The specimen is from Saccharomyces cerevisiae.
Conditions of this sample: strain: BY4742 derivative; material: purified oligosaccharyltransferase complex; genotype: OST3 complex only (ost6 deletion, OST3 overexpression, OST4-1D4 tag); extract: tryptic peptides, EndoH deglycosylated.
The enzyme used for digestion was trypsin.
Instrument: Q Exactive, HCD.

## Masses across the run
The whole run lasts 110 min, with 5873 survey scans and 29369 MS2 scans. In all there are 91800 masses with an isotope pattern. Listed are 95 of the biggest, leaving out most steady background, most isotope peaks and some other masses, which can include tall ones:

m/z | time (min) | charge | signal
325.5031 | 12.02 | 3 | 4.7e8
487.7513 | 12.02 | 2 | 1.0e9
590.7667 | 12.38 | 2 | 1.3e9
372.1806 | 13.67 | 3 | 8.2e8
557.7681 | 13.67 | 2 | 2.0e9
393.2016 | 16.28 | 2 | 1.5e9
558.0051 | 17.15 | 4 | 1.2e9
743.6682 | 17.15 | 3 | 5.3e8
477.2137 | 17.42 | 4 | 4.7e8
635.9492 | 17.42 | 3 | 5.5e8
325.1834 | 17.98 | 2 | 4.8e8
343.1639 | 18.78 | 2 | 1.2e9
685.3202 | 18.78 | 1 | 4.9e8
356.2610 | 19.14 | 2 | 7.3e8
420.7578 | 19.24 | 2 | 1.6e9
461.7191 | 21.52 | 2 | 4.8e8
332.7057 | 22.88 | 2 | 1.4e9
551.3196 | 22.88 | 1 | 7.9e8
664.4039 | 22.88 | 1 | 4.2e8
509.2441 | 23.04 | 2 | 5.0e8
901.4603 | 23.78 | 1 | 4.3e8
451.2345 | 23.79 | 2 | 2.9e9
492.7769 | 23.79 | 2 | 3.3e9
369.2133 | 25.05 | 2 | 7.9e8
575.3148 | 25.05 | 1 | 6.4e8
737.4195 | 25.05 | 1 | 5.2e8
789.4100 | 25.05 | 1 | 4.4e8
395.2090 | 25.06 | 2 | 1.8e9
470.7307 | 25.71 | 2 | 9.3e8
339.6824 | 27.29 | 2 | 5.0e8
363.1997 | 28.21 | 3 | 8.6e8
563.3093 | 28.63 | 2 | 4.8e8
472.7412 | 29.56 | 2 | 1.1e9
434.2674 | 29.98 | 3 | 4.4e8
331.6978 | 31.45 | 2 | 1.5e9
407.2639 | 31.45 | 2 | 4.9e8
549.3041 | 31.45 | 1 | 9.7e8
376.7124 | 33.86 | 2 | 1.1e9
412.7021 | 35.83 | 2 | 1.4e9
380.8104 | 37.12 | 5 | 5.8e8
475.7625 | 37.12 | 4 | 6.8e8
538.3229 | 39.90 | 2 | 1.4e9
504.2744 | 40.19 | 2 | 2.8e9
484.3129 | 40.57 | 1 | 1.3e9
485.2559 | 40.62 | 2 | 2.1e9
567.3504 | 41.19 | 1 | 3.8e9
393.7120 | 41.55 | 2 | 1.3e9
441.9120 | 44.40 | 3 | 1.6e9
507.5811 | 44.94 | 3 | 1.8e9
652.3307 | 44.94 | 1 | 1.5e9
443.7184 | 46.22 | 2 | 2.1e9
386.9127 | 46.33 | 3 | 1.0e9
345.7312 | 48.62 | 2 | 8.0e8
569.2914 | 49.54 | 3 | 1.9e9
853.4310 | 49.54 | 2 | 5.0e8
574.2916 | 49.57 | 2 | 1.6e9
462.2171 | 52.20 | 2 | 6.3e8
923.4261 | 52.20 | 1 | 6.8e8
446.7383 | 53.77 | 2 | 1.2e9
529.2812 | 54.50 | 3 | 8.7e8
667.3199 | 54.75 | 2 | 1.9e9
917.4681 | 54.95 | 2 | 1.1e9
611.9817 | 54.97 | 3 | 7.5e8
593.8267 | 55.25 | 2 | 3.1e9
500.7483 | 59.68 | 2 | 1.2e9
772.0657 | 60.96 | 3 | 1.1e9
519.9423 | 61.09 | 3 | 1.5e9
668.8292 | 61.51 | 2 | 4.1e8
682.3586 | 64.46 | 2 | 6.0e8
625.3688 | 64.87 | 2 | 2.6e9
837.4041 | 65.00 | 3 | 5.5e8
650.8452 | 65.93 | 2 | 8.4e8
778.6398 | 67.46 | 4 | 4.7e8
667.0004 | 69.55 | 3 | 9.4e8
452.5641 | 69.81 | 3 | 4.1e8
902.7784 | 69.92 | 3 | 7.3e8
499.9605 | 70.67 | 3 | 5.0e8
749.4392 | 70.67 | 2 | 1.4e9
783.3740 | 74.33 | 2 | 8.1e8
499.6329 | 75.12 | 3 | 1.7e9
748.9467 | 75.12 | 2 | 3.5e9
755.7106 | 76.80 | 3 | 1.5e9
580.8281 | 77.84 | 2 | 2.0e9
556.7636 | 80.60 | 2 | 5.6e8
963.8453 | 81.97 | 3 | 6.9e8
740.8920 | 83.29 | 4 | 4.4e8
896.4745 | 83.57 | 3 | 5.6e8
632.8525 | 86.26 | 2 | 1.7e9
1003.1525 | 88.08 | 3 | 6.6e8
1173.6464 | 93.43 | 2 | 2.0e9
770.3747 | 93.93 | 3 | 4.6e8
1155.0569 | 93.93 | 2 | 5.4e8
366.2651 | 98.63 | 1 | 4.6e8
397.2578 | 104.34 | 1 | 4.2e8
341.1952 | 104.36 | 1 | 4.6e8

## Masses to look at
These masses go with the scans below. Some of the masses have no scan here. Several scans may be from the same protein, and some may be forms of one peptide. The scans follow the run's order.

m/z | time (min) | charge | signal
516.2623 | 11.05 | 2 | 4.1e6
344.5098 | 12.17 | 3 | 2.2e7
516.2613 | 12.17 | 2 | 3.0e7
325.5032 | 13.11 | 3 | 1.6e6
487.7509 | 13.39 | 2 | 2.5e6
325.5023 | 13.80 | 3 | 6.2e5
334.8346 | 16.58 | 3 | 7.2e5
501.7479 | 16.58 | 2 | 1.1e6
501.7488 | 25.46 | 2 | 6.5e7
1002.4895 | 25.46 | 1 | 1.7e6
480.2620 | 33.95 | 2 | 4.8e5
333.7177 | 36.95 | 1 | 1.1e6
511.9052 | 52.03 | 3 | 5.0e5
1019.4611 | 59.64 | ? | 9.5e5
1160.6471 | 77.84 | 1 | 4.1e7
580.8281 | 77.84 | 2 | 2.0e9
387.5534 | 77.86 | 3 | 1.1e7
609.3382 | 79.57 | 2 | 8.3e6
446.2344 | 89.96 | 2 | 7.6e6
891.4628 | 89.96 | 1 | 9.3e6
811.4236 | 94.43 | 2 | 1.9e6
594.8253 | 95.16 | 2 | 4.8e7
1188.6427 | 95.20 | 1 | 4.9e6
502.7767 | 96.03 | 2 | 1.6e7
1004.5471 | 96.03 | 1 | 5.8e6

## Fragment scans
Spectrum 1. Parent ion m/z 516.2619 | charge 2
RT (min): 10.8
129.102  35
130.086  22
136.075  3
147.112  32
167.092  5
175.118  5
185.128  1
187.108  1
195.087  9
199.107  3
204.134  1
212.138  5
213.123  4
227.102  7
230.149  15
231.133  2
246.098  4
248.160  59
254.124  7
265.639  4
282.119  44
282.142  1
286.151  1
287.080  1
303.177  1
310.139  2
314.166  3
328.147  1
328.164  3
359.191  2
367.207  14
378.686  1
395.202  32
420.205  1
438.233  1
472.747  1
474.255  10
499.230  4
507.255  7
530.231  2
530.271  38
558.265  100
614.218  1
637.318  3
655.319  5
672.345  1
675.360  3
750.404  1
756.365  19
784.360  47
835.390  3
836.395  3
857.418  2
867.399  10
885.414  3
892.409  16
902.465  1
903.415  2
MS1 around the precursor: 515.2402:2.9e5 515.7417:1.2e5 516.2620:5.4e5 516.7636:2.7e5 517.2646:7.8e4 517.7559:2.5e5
Best candidate: SH(cam)LYPETK [0.45]; else (cam)-SHLYPETK [0.30]; else none of these [0.25]
Protein: Dolichyl-diphosphooligosaccharide--protein glycosyltransferase subunit 3 (OST3, P48439), if the peptide is right
Explained peaks under the best match: 129.102 = y1-H2O, 130.086 = y1-NH3, 136.075 = Imm-Y, 147.112 = y1, 199.107 = int(PE-CO), 227.102 = int(PE), 230.149 = y2-H2O, 231.133 = y2-NH3, 248.160 = y2, 254.124 = a2, 282.119 = b2, 310.139 = int(PET-H2O), 328.147 = int(PET), 328.164 = b5++, 359.191 = y3-H2O, 367.207 = a3, 395.202 = b3, 472.747 = y7++, 474.255 = y4, 507.255 = p-H2O++, 530.271 = a4, 558.265 = b4, 637.318 = y5, 655.319 = b5, 750.404 = y6, 756.365 = a6, 784.360 = b6, 857.418 = a7, 867.399 = b7-H2O, 885.414 = b7

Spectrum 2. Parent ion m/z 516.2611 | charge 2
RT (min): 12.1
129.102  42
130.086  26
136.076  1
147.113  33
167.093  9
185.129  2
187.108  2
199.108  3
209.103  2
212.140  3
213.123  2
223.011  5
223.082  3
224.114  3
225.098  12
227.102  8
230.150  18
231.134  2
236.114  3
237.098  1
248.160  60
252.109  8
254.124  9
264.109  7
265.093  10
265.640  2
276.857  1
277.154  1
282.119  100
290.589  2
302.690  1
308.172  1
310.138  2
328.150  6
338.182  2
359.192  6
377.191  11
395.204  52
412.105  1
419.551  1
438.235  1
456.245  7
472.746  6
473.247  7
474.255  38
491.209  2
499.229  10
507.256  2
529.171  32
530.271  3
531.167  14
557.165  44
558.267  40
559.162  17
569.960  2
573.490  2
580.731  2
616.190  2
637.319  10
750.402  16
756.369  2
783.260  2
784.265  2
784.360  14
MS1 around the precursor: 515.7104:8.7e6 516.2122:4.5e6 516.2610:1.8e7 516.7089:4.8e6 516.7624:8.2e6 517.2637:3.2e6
Best candidate: SH(cam)LYPETK [0.55]; else (cam)-SHLYPETK [0.20]; else none of these [0.25]
Protein: Dolichyl-diphosphooligosaccharide--protein glycosyltransferase subunit 3 (OST3, P48439), if the peptide is right
Explained peaks under the best match: 129.102 = y1-H2O, 130.086 = y1-NH3, 136.076 = Imm-Y, 147.113 = y1, 199.108 = int(PE-CO), 227.102 = int(PE), 230.150 = y2-H2O, 231.134 = y2-NH3, 248.160 = y2, 254.124 = a2, 264.109 = b2-H2O, 277.154 = int(LY), 282.119 = b2, 308.172 = int(H(cam)L), 310.138 = int(PET-H2O), 328.150 = int(PET), 359.192 = y3-H2O, 377.191 = b3-H2O, 395.204 = b3, 456.245 = y4-H2O, 472.746 = y7++, 473.247 = y7++ 13C, 474.255 = y4, 507.256 = p-H2O++, 530.271 = a4, 558.267 = b4, 637.319 = y5, 750.402 = y6, 756.369 = a6, 784.360 = b6

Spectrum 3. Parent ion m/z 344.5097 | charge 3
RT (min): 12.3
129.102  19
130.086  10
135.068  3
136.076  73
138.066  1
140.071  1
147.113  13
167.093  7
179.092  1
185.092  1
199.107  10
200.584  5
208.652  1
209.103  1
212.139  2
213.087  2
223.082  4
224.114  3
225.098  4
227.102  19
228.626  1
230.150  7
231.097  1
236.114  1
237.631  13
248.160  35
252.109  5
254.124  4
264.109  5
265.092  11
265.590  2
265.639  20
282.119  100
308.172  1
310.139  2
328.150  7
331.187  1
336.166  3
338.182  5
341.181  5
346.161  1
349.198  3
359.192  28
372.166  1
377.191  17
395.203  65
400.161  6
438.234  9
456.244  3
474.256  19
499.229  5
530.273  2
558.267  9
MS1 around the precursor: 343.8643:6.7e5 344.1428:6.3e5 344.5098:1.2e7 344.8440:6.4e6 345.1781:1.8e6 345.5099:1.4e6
Best candidate: (cam)-SHLYPETK [0.35]; else SH(cam)LYPETK [0.35]; else none of these [0.30]
Protein: Dolichyl-diphosphooligosaccharide--protein glycosyltransferase subunit 3 (OST3, P48439), if the peptide is right
Explained peaks under the best match: 129.102 = y1-H2O, 130.086 = y1-NH3, 136.076 = Imm-Y, 147.113 = y1, 199.107 = int(PE-CO), 213.087 = int(ET-H2O), 227.102 = int(PE), 228.626 = y4-H2O++, 230.150 = y2-H2O, 231.097 = int(ET), 237.631 = y4++, 248.160 = y2, 254.124 = a2, 264.109 = b2-H2O, 282.119 = b2, 310.139 = int(PET-H2O), 328.150 = int(PET), 359.192 = y3-H2O, 377.191 = b3-H2O, 395.203 = b3, 456.244 = y4-H2O, 474.256 = y4, 530.273 = a4, 558.267 = b4

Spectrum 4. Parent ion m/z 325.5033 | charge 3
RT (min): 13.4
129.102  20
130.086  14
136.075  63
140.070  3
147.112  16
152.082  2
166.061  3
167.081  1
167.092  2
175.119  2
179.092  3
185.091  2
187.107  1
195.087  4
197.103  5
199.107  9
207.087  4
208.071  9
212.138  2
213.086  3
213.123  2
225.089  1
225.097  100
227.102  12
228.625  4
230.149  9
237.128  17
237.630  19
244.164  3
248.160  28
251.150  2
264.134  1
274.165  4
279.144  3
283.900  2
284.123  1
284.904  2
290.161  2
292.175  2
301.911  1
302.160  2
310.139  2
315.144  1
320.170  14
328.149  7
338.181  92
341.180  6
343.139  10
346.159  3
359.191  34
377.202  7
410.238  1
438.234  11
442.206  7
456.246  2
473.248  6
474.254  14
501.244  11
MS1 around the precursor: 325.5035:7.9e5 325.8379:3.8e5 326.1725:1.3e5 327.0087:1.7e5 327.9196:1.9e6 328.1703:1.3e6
Best candidate: SHLYPETK [0.99]
Protein: Dolichyl-diphosphooligosaccharide--protein glycosyltransferase subunit 3 (OST3, P48439)
Explained peaks: 129.102 = y1-H2O, 130.086 = y1-NH3, 136.075 = Imm-Y, 147.112 = y1, 197.103 = a2, 199.107 = int(PE-CO), 207.087 = b2-H2O, 225.097 = b2, 227.102 = int(PE), 228.625 = y4-H2O++, 230.149 = y2-H2O, 237.630 = y4++, 248.160 = y2, 251.150 = int(HL), 310.139 = int(PET-H2O), 320.170 = b3-H2O, 328.149 = int(PET), 338.181 = b3, 359.191 = y3-H2O, 377.202 = y3, 456.246 = y4-H2O, 473.248 = a4, 474.254 = y4, 501.244 = b4

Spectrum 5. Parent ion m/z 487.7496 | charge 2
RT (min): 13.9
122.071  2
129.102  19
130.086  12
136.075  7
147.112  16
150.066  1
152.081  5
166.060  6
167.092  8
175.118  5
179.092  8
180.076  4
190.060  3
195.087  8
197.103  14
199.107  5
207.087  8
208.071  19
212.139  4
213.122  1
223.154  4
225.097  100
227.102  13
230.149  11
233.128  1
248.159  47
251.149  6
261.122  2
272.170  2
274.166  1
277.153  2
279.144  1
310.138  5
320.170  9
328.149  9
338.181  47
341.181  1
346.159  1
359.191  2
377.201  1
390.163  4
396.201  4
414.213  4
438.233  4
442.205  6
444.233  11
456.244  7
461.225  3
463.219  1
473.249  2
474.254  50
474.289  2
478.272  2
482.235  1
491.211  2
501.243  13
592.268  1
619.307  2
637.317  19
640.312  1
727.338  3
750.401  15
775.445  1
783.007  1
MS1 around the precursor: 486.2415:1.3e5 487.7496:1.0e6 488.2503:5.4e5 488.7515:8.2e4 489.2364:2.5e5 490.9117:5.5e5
The same neutral mass as scan 4, at another charge. Shared peaks include scan 4's b2, b3, b4, y1, y2, y3 and y4.
Best candidate: SHLYPETK [0.99]
Protein: Dolichyl-diphosphooligosaccharide--protein glycosyltransferase subunit 3 (OST3, P48439)
Explained peaks: 129.102 = y1-H2O, 130.086 = y1-NH3, 136.075 = Imm-Y, 147.112 = y1, 197.103 = a2, 199.107 = int(PE-CO), 207.087 = b2-H2O, 223.154 = int(HL-CO), 225.097 = b2, 227.102 = int(PE), 230.149 = y2-H2O, 233.128 = int(YP-CO), 248.159 = y2, 251.149 = int(HL), 261.122 = int(YP), 277.153 = int(LY), 310.138 = int(PET-H2O), 320.170 = b3-H2O, 328.149 = int(PET), 338.181 = b3, 359.191 = y3-H2O, 377.201 = y3, 390.163 = int(YPE), 414.213 = int(HLY), 444.233 = y7++, 456.244 = y4-H2O, 473.249 = a4, 474.254 = y4, 491.211 = int(YPET), 501.243 = b4, 619.307 = y5-H2O, 637.317 = y5, 727.338 = b6, 750.401 = y6

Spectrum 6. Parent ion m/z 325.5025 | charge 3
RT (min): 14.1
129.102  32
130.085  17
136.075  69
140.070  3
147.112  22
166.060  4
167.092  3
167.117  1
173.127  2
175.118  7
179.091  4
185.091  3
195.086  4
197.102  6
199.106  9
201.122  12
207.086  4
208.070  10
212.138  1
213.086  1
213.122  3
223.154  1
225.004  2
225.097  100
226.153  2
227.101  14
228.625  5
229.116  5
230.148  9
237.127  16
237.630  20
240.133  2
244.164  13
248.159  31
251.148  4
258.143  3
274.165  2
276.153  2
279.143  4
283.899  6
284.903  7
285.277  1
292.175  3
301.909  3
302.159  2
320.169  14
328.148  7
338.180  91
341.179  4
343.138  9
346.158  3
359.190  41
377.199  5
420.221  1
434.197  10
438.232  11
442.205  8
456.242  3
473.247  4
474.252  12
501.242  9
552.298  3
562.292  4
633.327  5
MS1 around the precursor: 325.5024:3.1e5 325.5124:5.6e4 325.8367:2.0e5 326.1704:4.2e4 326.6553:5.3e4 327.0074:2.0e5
The same neutral mass as scan 5, in a different charge state and at about the same time. The peaks in common include that scan's b2, b3, b4, y1, y2, y3 and y4.
Best candidate: SHLYPETK [0.99]
Protein: Dolichyl-diphosphooligosaccharide--protein glycosyltransferase subunit 3 (OST3, P48439)
Explained peaks: 129.102 = y1-H2O, 130.085 = y1-NH3, 136.075 = Imm-Y, 147.112 = y1, 197.102 = a2, 199.106 = int(PE-CO), 207.086 = b2-H2O, 223.154 = int(HL-CO), 225.097 = b2, 227.101 = int(PE), 228.625 = y4-H2O++, 229.116 = y4-NH3++, 230.148 = y2-H2O, 237.630 = y4++, 248.159 = y2, 251.148 = int(HL), 320.169 = b3-H2O, 328.148 = int(PET), 338.180 = b3, 359.190 = y3-H2O, 377.199 = y3, 456.242 = y4-H2O, 473.247 = a4, 474.252 = y4, 501.242 = b4

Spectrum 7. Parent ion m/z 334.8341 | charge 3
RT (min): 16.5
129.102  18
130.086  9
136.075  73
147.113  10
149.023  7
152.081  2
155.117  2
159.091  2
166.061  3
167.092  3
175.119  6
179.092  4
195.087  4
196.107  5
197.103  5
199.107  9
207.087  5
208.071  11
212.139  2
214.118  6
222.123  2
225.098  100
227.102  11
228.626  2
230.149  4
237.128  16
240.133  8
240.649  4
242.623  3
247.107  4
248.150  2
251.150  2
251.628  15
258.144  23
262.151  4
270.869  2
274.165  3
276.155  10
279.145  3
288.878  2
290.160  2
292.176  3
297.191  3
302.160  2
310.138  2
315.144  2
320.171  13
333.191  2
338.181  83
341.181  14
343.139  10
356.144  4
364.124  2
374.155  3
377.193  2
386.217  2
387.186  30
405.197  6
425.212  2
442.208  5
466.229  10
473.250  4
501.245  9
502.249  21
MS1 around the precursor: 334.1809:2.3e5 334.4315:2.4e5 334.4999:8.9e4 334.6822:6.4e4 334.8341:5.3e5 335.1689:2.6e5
Compared with scan 4, the neutral mass is about 27.99 Da heavier. Shared peaks include scan 4's b2, b3, b4 and y1. Moved by the same mass, divided by the ion's charge: scan 4's y2 to 276.155, y3 to 405.197, y4 to 502.249, y4++ to 251.628.
Best candidate: SHLYPET(fo)K [0.90]
Protein: Dolichyl-diphosphooligosaccharide--protein glycosyltransferase subunit 3 (OST3, P48439)
Explained peaks: 129.102 = y1-H2O, 130.086 = y1-NH3, 136.075 = Imm-Y, 147.113 = y1, 197.103 = a2, 199.107 = int(PE-CO), 207.087 = b2-H2O, 225.098 = b2, 227.102 = int(PE), 242.623 = y4-H2O++, 251.150 = int(HL), 251.628 = y4++, 258.144 = y2-H2O, 276.155 = y2, 320.171 = b3-H2O, 338.181 = b3, 356.144 = int(PET(fo)), 387.186 = y3-H2O, 405.197 = y3, 473.250 = a4, 501.245 = b4, 502.249 = y4

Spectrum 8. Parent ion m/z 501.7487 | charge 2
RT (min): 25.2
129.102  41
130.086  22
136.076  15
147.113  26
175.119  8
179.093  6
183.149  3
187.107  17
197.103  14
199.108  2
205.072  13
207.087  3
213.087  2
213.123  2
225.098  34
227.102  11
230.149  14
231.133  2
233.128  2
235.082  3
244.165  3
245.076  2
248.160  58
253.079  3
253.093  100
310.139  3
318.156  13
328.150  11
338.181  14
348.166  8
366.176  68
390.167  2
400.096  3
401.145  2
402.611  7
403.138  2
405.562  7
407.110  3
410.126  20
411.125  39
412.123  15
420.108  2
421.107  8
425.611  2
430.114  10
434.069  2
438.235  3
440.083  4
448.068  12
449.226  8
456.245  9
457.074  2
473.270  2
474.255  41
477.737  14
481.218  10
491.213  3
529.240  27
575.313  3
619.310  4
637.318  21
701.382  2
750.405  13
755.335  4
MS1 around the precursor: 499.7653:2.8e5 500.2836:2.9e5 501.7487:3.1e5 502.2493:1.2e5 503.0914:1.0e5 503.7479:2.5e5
Compared with scan 4, the neutral mass is about 27.99 Da heavier. Shared peaks include scan 4's y1, y2 and y4. Moved by the same mass: scan 4's b2 to 253.093, b3 to 366.176, b4 to 529.240.
Best candidate: (fo)-SHLYPETK [0.85]; else S(fo)HLYPETK [0.05]
Protein: Dolichyl-diphosphooligosaccharide--protein glycosyltransferase subunit 3 (OST3, P48439)
Explained peaks under the best match: 129.102 = y1-H2O, 130.086 = y1-NH3, 136.076 = Imm-Y, 147.113 = y1, 199.108 = int(PE-CO), 225.098 = a2, 227.102 = int(PE), 230.149 = y2-H2O, 231.133 = y2-NH3, 235.082 = b2-H2O, 248.160 = y2, 253.093 = b2, 310.139 = int(PET-H2O), 328.150 = int(PET), 338.181 = a3, 348.166 = b3-H2O, 366.176 = b3, 390.167 = int(YPE), 456.245 = y4-H2O, 474.255 = y4, 491.213 = int(YPET), 529.240 = b4, 619.310 = y5-H2O, 637.318 = y5, 750.405 = y6, 755.335 = b6

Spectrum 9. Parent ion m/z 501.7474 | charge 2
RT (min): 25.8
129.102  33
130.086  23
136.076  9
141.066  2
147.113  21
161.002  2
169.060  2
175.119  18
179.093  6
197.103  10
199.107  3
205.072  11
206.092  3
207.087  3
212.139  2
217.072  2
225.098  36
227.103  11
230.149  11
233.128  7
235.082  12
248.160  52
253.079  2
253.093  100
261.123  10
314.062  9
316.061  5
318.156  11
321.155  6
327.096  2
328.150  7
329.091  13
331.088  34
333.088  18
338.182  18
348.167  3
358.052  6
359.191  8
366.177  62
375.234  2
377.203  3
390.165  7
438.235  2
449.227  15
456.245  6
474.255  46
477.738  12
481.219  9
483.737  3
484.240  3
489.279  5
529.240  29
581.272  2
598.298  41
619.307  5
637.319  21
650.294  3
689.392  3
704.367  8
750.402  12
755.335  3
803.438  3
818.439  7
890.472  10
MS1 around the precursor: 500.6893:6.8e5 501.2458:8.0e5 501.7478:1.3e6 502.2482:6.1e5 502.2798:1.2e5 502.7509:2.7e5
The same precursor as scan 8. Recurring here: that scan's b3, b4, b6, y1, y2, y4, y5 and y6.
Best candidate: (fo)-SHLYPETK [0.85]; else none of these [0.15]
Protein: Dolichyl-diphosphooligosaccharide--protein glycosyltransferase subunit 3 (OST3, P48439)
Explained peaks: 129.102 = y1-H2O, 130.086 = y1-NH3, 136.076 = Imm-Y, 147.113 = y1, 199.107 = int(PE-CO), 225.098 = a2, 227.103 = int(PE), 230.149 = y2-H2O, 233.128 = int(YP-CO), 235.082 = b2-H2O, 248.160 = y2, 253.093 = b2, 261.123 = int(YP), 328.150 = int(PET), 338.182 = a3, 348.167 = b3-H2O, 359.191 = y3-H2O, 366.177 = b3, 377.203 = y3, 390.165 = int(YPE), 456.245 = y4-H2O, 474.255 = y4, 529.240 = b4, 619.307 = y5-H2O, 637.319 = y5, 750.402 = y6, 755.335 = b6

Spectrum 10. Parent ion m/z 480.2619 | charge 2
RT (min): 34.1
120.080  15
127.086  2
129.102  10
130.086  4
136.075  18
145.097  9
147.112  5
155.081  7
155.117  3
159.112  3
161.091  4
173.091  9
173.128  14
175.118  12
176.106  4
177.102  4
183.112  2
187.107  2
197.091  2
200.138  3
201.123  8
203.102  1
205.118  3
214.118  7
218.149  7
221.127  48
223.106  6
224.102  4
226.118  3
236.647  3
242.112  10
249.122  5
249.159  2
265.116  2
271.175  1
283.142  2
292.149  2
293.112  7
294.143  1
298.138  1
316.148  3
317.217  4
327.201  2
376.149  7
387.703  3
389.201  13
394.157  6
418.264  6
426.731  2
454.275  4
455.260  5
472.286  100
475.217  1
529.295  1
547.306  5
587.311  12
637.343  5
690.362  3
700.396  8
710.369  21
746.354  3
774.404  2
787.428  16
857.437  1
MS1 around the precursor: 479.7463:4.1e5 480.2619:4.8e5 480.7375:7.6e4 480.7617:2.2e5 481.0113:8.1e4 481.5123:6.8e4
Best candidate: ATSLDPSLR [0.99]
Protein: Nucleoporin NDC1 (NDC1, P32500)
Explained peaks: 145.097 = a2, 155.081 = b2-H2O, 173.091 = b2, 173.128 = int(SL-CO), 175.118 = y1, 183.112 = int(SL-H2O), 201.123 = int(SL), 236.647 = y4++, 242.112 = b3-H2O, 271.175 = y2-NH3, 298.138 = int(SLD-H2O), 316.148 = int(SLD), 454.275 = y4-H2O, 455.260 = y4-NH3, 472.286 = y4, 587.311 = y5, 700.396 = y6, 787.428 = y7

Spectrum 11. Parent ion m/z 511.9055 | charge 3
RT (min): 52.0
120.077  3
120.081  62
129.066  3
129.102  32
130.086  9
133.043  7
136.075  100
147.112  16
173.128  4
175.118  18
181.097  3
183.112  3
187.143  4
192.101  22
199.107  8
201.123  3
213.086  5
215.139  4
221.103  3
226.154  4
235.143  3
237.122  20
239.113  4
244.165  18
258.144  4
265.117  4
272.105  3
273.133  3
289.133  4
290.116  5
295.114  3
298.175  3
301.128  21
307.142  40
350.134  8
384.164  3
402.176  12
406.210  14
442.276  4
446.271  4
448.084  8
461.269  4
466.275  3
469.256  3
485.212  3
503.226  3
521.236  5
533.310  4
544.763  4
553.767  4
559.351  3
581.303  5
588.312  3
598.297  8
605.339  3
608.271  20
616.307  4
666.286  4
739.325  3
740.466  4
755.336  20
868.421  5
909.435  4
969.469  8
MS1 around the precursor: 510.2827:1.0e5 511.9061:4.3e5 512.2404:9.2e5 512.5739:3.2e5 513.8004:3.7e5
Best candidate: YTYHTIFSDVC(cam)K [0.99]
Protein: Nucleoporin NDC1 (NDC1, P32500)
Explained peaks: 120.081 = Imm-F, 129.102 = y1-H2O, 130.086 = y1-NH3, 133.043 = Imm-C(cam), 136.075 = Imm-Y, 147.112 = y1, 187.143 = int(TI-CO), 215.139 = int(TI), 221.103 = int(HT-H2O), 237.122 = a2, 239.113 = int(HT), 265.117 = b2, 273.133 = int(YH-CO), 289.133 = y2-H2O, 290.116 = y2-NH3, 301.128 = int(YH), 307.142 = y2, 350.134 = int(FSD), 384.164 = int(TYH-H2O), 402.176 = int(TYH), 406.210 = y3, 503.226 = y4-H2O, 521.236 = y4, 544.763 = y9-H2O++, 553.767 = y9++, 608.271 = y5, 666.286 = b5, 755.336 = y6, 868.421 = y7, 969.469 = y8

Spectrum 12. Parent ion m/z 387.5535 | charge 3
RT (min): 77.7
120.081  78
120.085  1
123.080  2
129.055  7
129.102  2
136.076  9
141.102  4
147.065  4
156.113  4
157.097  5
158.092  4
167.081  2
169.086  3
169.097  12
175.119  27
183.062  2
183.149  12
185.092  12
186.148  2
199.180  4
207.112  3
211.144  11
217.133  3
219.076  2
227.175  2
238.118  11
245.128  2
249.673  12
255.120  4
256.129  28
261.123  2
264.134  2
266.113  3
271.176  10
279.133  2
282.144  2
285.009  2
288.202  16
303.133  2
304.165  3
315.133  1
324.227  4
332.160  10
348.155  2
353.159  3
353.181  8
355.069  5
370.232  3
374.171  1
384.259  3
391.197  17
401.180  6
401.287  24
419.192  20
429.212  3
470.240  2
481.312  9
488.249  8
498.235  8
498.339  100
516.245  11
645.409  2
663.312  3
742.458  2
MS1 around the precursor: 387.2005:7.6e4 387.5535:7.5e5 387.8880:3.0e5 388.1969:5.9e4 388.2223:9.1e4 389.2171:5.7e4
Best candidate: SPAYPFPLLR [0.98]
Protein: Dolichyl-diphosphooligosaccharide--protein glycosyltransferase subunit 3 (OST3, P48439)
Explained peaks: 120.081 = Imm-F, 136.076 = Imm-Y, 141.102 = int(PA-CO), 157.097 = a2, 158.092 = y1-NH3, 167.081 = b2-H2O, 169.097 = int(PA), 175.119 = y1, 183.149 = int(PL-CO), 185.092 = b2, 199.180 = int(LL-CO), 211.144 = int(PL), 217.133 = int(PF-CO), 227.175 = int(LL), 238.118 = b3-H2O, 245.128 = int(PF), 249.673 = y4++, 256.129 = b3, 261.123 = int(YP), 271.176 = y2-NH3, 288.202 = y2, 324.227 = int(PLL), 332.160 = int(PAY), 384.259 = y3-NH3, 391.197 = a4, 401.180 = b4-H2O, 401.287 = y3, 419.192 = b4, 429.212 = int(PAYP), 481.312 = y4-NH3, 488.249 = a5, 498.235 = b5-H2O, 498.339 = y4, 516.245 = b5, 645.409 = y5, 663.312 = b6, 742.458 = y6

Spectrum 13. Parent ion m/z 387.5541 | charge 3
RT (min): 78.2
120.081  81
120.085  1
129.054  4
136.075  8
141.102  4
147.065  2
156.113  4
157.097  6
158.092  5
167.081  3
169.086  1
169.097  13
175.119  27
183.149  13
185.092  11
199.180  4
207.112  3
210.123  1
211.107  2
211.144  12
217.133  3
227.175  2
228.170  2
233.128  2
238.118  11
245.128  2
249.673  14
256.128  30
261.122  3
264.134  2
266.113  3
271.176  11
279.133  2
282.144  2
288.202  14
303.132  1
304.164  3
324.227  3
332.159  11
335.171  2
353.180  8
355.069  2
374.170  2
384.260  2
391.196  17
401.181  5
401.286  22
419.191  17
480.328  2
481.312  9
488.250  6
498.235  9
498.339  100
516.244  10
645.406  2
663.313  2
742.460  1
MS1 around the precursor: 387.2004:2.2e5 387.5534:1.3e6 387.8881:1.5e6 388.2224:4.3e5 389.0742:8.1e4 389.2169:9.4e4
Same precursor as scan 12. Recurring here: that scan's b6, y1, y2, y3, y4, y4++, y5 and y6.
Best candidate: SPAYPFPLLR [0.98]
Protein: Dolichyl-diphosphooligosaccharide--protein glycosyltransferase subunit 3 (OST3, P48439)
Explained peaks: 120.081 = Imm-F, 136.075 = Imm-Y, 141.102 = int(PA-CO), 157.097 = a2, 158.092 = y1-NH3, 167.081 = b2-H2O, 169.097 = int(PA), 175.119 = y1, 183.149 = int(PL-CO), 185.092 = b2, 199.180 = int(LL-CO), 211.144 = int(PL), 217.133 = int(PF-CO), 227.175 = int(LL), 233.128 = int(YP-CO), 238.118 = b3-H2O, 245.128 = int(PF), 249.673 = y4++, 256.128 = b3, 261.122 = int(YP), 271.176 = y2-NH3, 288.202 = y2, 324.227 = int(PLL), 332.159 = int(PAY), 384.260 = y3-NH3, 391.196 = a4, 401.181 = b4-H2O, 401.286 = y3, 419.191 = b4, 480.328 = y4-H2O, 481.312 = y4-NH3, 488.250 = a5, 498.235 = b5-H2O, 498.339 = y4, 516.244 = b5, 645.406 = y5, 663.313 = b6, 742.460 = y6

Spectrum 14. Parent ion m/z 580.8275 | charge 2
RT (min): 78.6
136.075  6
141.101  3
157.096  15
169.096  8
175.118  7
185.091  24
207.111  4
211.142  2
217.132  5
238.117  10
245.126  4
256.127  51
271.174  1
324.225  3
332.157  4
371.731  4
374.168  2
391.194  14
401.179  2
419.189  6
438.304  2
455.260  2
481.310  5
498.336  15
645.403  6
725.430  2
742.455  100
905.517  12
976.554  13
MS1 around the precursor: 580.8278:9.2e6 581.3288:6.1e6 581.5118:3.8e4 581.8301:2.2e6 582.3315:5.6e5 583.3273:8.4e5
The same neutral mass as scan 13, at another charge and at about the same time. Shared peaks include that scan's b2, b3, b4, y1, y4, y5 and y6.
Best candidate: SPAYPFPLLR [0.99]
Protein: Dolichyl-diphosphooligosaccharide--protein glycosyltransferase subunit 3 (OST3, P48439)
Explained peaks: 136.075 = Imm-Y, 141.101 = int(PA-CO), 157.096 = a2, 169.096 = int(PA), 175.118 = y1, 185.091 = b2, 211.142 = int(PL), 217.132 = int(PF-CO), 238.117 = b3-H2O, 245.126 = int(PF), 256.127 = b3, 271.174 = y2-NH3, 324.225 = int(PLL), 332.157 = int(PAY), 371.731 = y6++, 391.194 = a4, 401.179 = b4-H2O, 419.189 = b4, 455.260 = int(PFPL), 481.310 = y4-NH3, 498.336 = y4, 645.403 = y5, 725.430 = y6-NH3, 742.455 = y6, 905.517 = y7, 976.554 = y8

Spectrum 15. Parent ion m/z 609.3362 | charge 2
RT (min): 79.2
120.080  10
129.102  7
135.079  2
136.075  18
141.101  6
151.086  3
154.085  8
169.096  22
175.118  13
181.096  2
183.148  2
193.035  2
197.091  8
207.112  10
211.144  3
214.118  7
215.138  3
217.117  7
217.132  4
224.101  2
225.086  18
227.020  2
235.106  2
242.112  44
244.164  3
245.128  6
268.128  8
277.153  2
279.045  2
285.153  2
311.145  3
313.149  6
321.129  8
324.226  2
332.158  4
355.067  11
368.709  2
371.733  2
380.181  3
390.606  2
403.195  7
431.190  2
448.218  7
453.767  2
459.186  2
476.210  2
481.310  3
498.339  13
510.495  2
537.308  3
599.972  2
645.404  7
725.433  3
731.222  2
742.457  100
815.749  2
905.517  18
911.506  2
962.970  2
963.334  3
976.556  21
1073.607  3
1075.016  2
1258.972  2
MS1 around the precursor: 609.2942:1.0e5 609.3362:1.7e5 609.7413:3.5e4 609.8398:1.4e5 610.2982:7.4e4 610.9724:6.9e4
Compared with scan 13, this peptide measures about 57.02 Da heavier. The peaks in common include that scan's y1, y4, y5 and y6. Moved by the same mass: that scan's b2 to 242.112, b3 to 313.149, b4 to 476.210.
Best candidate: (cam)-SPAYPFPLLR [0.75]; else none of these [0.25]
Protein: Dolichyl-diphosphooligosaccharide--protein glycosyltransferase subunit 3 (OST3, P48439), if the peptide is right
Explained peaks: 120.080 = Imm-F, 136.075 = Imm-Y, 141.101 = int(PA-CO), 169.096 = int(PA), 175.118 = y1, 183.148 = int(PL-CO), 207.112 = int(AY-CO), 211.144 = int(PL), 214.118 = a2, 217.132 = int(PF-CO), 224.101 = b2-H2O, 235.106 = int(AY), 242.112 = b2, 245.128 = int(PF), 285.153 = a3, 313.149 = b3, 324.226 = int(PLL), 332.158 = int(PAY), 371.733 = y6++, 448.218 = a4, 476.210 = b4, 481.310 = y4-NH3, 498.339 = y4, 537.308 = y9++, 645.404 = y5, 725.433 = y6-NH3, 742.457 = y6, 905.517 = y7, 976.556 = y8, 1073.607 = y9

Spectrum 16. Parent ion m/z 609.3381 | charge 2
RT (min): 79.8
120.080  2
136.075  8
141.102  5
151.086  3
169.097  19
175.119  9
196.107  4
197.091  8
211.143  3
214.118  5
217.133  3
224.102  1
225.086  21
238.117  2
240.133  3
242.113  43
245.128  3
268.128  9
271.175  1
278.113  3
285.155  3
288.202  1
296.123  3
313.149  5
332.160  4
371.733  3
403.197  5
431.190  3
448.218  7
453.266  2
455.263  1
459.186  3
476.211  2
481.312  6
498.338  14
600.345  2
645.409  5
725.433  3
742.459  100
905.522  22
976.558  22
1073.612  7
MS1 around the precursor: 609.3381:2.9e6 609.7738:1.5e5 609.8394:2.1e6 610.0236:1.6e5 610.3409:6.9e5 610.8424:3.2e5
Compared with scan 13, the neutral mass is about 57.02 Da heavier. Recurring here: scan 13's y1, y2, y4, y5 and y6. Shifted by that mass: that scan's b2 to 242.113, b3 to 313.149, b4 to 476.211.
Best candidate: (cam)-SPAYPFPLLR [0.75]; else none of these [0.25]
Protein: Dolichyl-diphosphooligosaccharide--protein glycosyltransferase subunit 3 (OST3, P48439), if the peptide is right
Explained peaks: 120.080 = Imm-F, 136.075 = Imm-Y, 141.102 = int(PA-CO), 169.097 = int(PA), 175.119 = y1, 211.143 = int(PL), 214.118 = a2, 217.133 = int(PF-CO), 224.102 = b2-H2O, 242.113 = b2, 245.128 = int(PF), 271.175 = y2-NH3, 285.155 = a3, 288.202 = y2, 313.149 = b3, 332.160 = int(PAY), 371.733 = y6++, 448.218 = a4, 453.266 = y7++, 455.263 = int(PFPL), 476.211 = b4, 481.312 = y4-NH3, 498.338 = y4, 645.409 = y5, 725.433 = y6-NH3, 742.459 = y6, 905.522 = y7, 976.558 = y8, 1073.612 = y9

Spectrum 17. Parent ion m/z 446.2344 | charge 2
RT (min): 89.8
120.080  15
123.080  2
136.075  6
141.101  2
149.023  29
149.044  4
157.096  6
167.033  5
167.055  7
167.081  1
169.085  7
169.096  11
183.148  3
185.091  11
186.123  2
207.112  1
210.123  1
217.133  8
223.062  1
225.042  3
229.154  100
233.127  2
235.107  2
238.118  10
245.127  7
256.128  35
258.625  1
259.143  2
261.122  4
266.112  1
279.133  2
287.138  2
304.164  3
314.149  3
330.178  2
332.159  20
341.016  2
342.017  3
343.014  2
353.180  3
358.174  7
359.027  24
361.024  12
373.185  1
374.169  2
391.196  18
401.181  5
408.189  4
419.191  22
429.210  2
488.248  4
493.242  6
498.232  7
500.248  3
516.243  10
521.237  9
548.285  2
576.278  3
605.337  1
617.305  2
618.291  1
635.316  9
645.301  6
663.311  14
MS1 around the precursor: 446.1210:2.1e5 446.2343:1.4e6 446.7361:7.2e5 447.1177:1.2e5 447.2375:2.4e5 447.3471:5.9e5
Relative to scan 12, the neutral mass is about 269.18 Da lighter. Shared peaks include scan 12's b2, b3, b4, b5 and b6. Shifted by that mass: scan 12's y4 to 229.154 (y2 here).
Best candidate: SPAYPFPL [0.95]
Protein: Dolichyl-diphosphooligosaccharide--protein glycosyltransferase subunit 3 (OST3, P48439)
Explained peaks: 120.080 = Imm-F, 136.075 = Imm-Y, 141.101 = int(PA-CO), 157.096 = a2, 167.081 = b2-H2O, 169.096 = int(PA), 185.091 = b2, 207.112 = int(AY-CO), 217.133 = int(PF-CO), 229.154 = y2, 233.127 = int(YP-CO), 235.107 = int(AY), 238.118 = b3-H2O, 245.127 = int(PF), 256.128 = b3, 261.122 = int(YP), 332.159 = int(PAY), 391.196 = a4, 401.181 = b4-H2O, 408.189 = int(YPF), 419.191 = b4, 429.210 = int(PAYP), 488.248 = a5, 498.232 = b5-H2O, 516.243 = b5, 576.278 = int(PAYPF), 635.316 = a6, 645.301 = b6-H2O, 663.311 = b6

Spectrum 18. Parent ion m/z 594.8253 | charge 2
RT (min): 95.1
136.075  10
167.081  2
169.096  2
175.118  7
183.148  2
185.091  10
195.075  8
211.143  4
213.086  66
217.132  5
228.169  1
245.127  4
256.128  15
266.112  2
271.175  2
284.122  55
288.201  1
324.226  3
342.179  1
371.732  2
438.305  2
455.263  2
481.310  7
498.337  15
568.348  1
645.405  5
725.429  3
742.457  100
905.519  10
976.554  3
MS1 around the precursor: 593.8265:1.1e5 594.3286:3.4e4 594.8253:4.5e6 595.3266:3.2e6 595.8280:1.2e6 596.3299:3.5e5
Relative to scan 13, this peptide measures about 28.00 Da heavier. Recurring here: that scan's y1, y2, y4, y5 and y6. Shifted by that mass: scan 13's b2 to 213.086, b3 to 284.122.
Best candidate: (fo)-SPAYPFPLLR [0.85]; else S(fo)PAYPFPLLR [0.05]
Protein: Dolichyl-diphosphooligosaccharide--protein glycosyltransferase subunit 3 (OST3, P48439)
Explained peaks under the best match: 136.075 = Imm-Y, 169.096 = int(PA), 175.118 = y1, 183.148 = int(PL-CO), 185.091 = a2, 195.075 = b2-H2O, 211.143 = int(PL), 213.086 = b2, 217.132 = int(PF-CO), 245.127 = int(PF), 256.128 = a3, 266.112 = b3-H2O, 271.175 = y2-NH3, 284.122 = b3, 288.201 = y2, 324.226 = int(PLL), 342.179 = int(PFP), 371.732 = y6++, 455.263 = int(PFPL), 481.310 = y4-NH3, 498.337 = y4, 568.348 = int(PFPLL), 645.405 = y5, 725.429 = y6-NH3, 742.457 = y6, 905.519 = y7, 976.554 = y8

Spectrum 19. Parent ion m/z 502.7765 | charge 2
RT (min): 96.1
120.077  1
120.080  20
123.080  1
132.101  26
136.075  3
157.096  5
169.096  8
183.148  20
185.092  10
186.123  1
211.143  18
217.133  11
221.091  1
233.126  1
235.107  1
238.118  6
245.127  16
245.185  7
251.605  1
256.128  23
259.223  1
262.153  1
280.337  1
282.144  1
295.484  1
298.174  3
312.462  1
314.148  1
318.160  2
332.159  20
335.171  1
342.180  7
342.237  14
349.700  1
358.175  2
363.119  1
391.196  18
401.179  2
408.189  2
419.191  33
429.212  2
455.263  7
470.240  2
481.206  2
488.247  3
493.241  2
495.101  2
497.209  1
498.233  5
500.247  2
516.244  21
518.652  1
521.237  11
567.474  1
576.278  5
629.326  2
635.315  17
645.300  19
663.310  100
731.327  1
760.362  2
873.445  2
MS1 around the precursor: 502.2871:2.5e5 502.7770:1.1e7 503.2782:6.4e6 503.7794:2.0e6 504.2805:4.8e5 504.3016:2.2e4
Compared with scan 17, this peptide measures about 113.08 Da heavier. Recurring here: scan 17's b2, b3, b4, b5 and b6. Moved by the same mass: scan 17's y2 to 342.237 (y3 here).
Best candidate: SPAYPFPLL [0.98]
Protein: Dolichyl-diphosphooligosaccharide--protein glycosyltransferase subunit 3 (OST3, P48439)
Explained peaks: 120.080 = Imm-F, 132.101 = y1, 136.075 = Imm-Y, 157.096 = a2, 169.096 = int(PA), 183.148 = int(PL-CO), 185.092 = b2, 211.143 = int(PL), 217.133 = int(PF-CO), 235.107 = int(AY), 238.118 = b3-H2O, 245.127 = int(PF), 245.185 = y2, 256.128 = b3, 332.159 = int(PAY), 342.180 = int(PFP), 342.237 = y3, 391.196 = a4, 401.179 = b4-H2O, 408.189 = int(YPF), 419.191 = b4, 429.212 = int(PAYP), 455.263 = int(PFPL), 488.247 = a5, 498.233 = b5-H2O, 516.244 = b5, 576.278 = int(PAYPF), 635.315 = a6, 645.300 = b6-H2O, 663.310 = b6, 760.362 = b7, 873.445 = b8

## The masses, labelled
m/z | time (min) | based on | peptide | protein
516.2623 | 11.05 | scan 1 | SH(cam)LYPETK (only a guess) | OST3, if the peptide is right
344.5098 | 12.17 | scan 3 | (cam)-SHLYPETK (only a guess) | OST3, if the peptide is right
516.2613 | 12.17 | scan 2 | SH(cam)LYPETK (uncertain) | OST3, if the peptide is right
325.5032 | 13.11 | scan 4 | SHLYPETK | OST3
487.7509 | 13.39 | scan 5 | SHLYPETK | OST3
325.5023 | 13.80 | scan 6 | SHLYPETK | OST3
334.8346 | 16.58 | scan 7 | SHLYPET(fo)K | OST3
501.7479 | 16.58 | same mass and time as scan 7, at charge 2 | SHLYPET(fo)K | OST3
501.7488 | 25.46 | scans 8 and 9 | (fo)-SHLYPETK | OST3
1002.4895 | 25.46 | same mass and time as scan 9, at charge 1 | (fo)-SHLYPETK | OST3
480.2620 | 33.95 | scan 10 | ATSLDPSLR | NDC1
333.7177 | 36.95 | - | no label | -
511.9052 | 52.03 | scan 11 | YTYHTIFSDVC(cam)K | NDC1
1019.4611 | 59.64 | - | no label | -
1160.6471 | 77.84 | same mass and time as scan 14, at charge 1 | SPAYPFPLLR | OST3
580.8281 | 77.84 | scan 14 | SPAYPFPLLR | OST3
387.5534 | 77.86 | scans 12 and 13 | SPAYPFPLLR | OST3
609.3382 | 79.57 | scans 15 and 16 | (cam)-SPAYPFPLLR (uncertain) | OST3, if the peptide is right
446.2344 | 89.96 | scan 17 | SPAYPFPL | OST3
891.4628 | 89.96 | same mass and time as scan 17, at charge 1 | SPAYPFPL | OST3
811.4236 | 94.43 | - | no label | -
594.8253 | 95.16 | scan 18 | (fo)-SPAYPFPLLR (site uncertain) | OST3
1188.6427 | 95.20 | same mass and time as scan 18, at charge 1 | (fo)-SPAYPFPLLR (site uncertain) | OST3
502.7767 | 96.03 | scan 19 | SPAYPFPLL | OST3
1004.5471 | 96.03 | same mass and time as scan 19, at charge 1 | SPAYPFPLL | OST3

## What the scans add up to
- Scans 4, 5, 6, 7, 8, 9, 12, 13, 14, 17, 18 and 19: 4 peptides of Dolichyl-diphosphooligosaccharide--protein glycosyltransferase subunit 3 (OST3, P48439). These scans cover residues 296-303 and 335-344 of its 350 residues. Scans 1, 2, 3, 15 and 16 may belong here too.
- Scans 10 and 11: 2 peptides of Nucleoporin NDC1 (NDC1, P32500). These scans cover residues 13-24 and 298-306 of its 655 residues.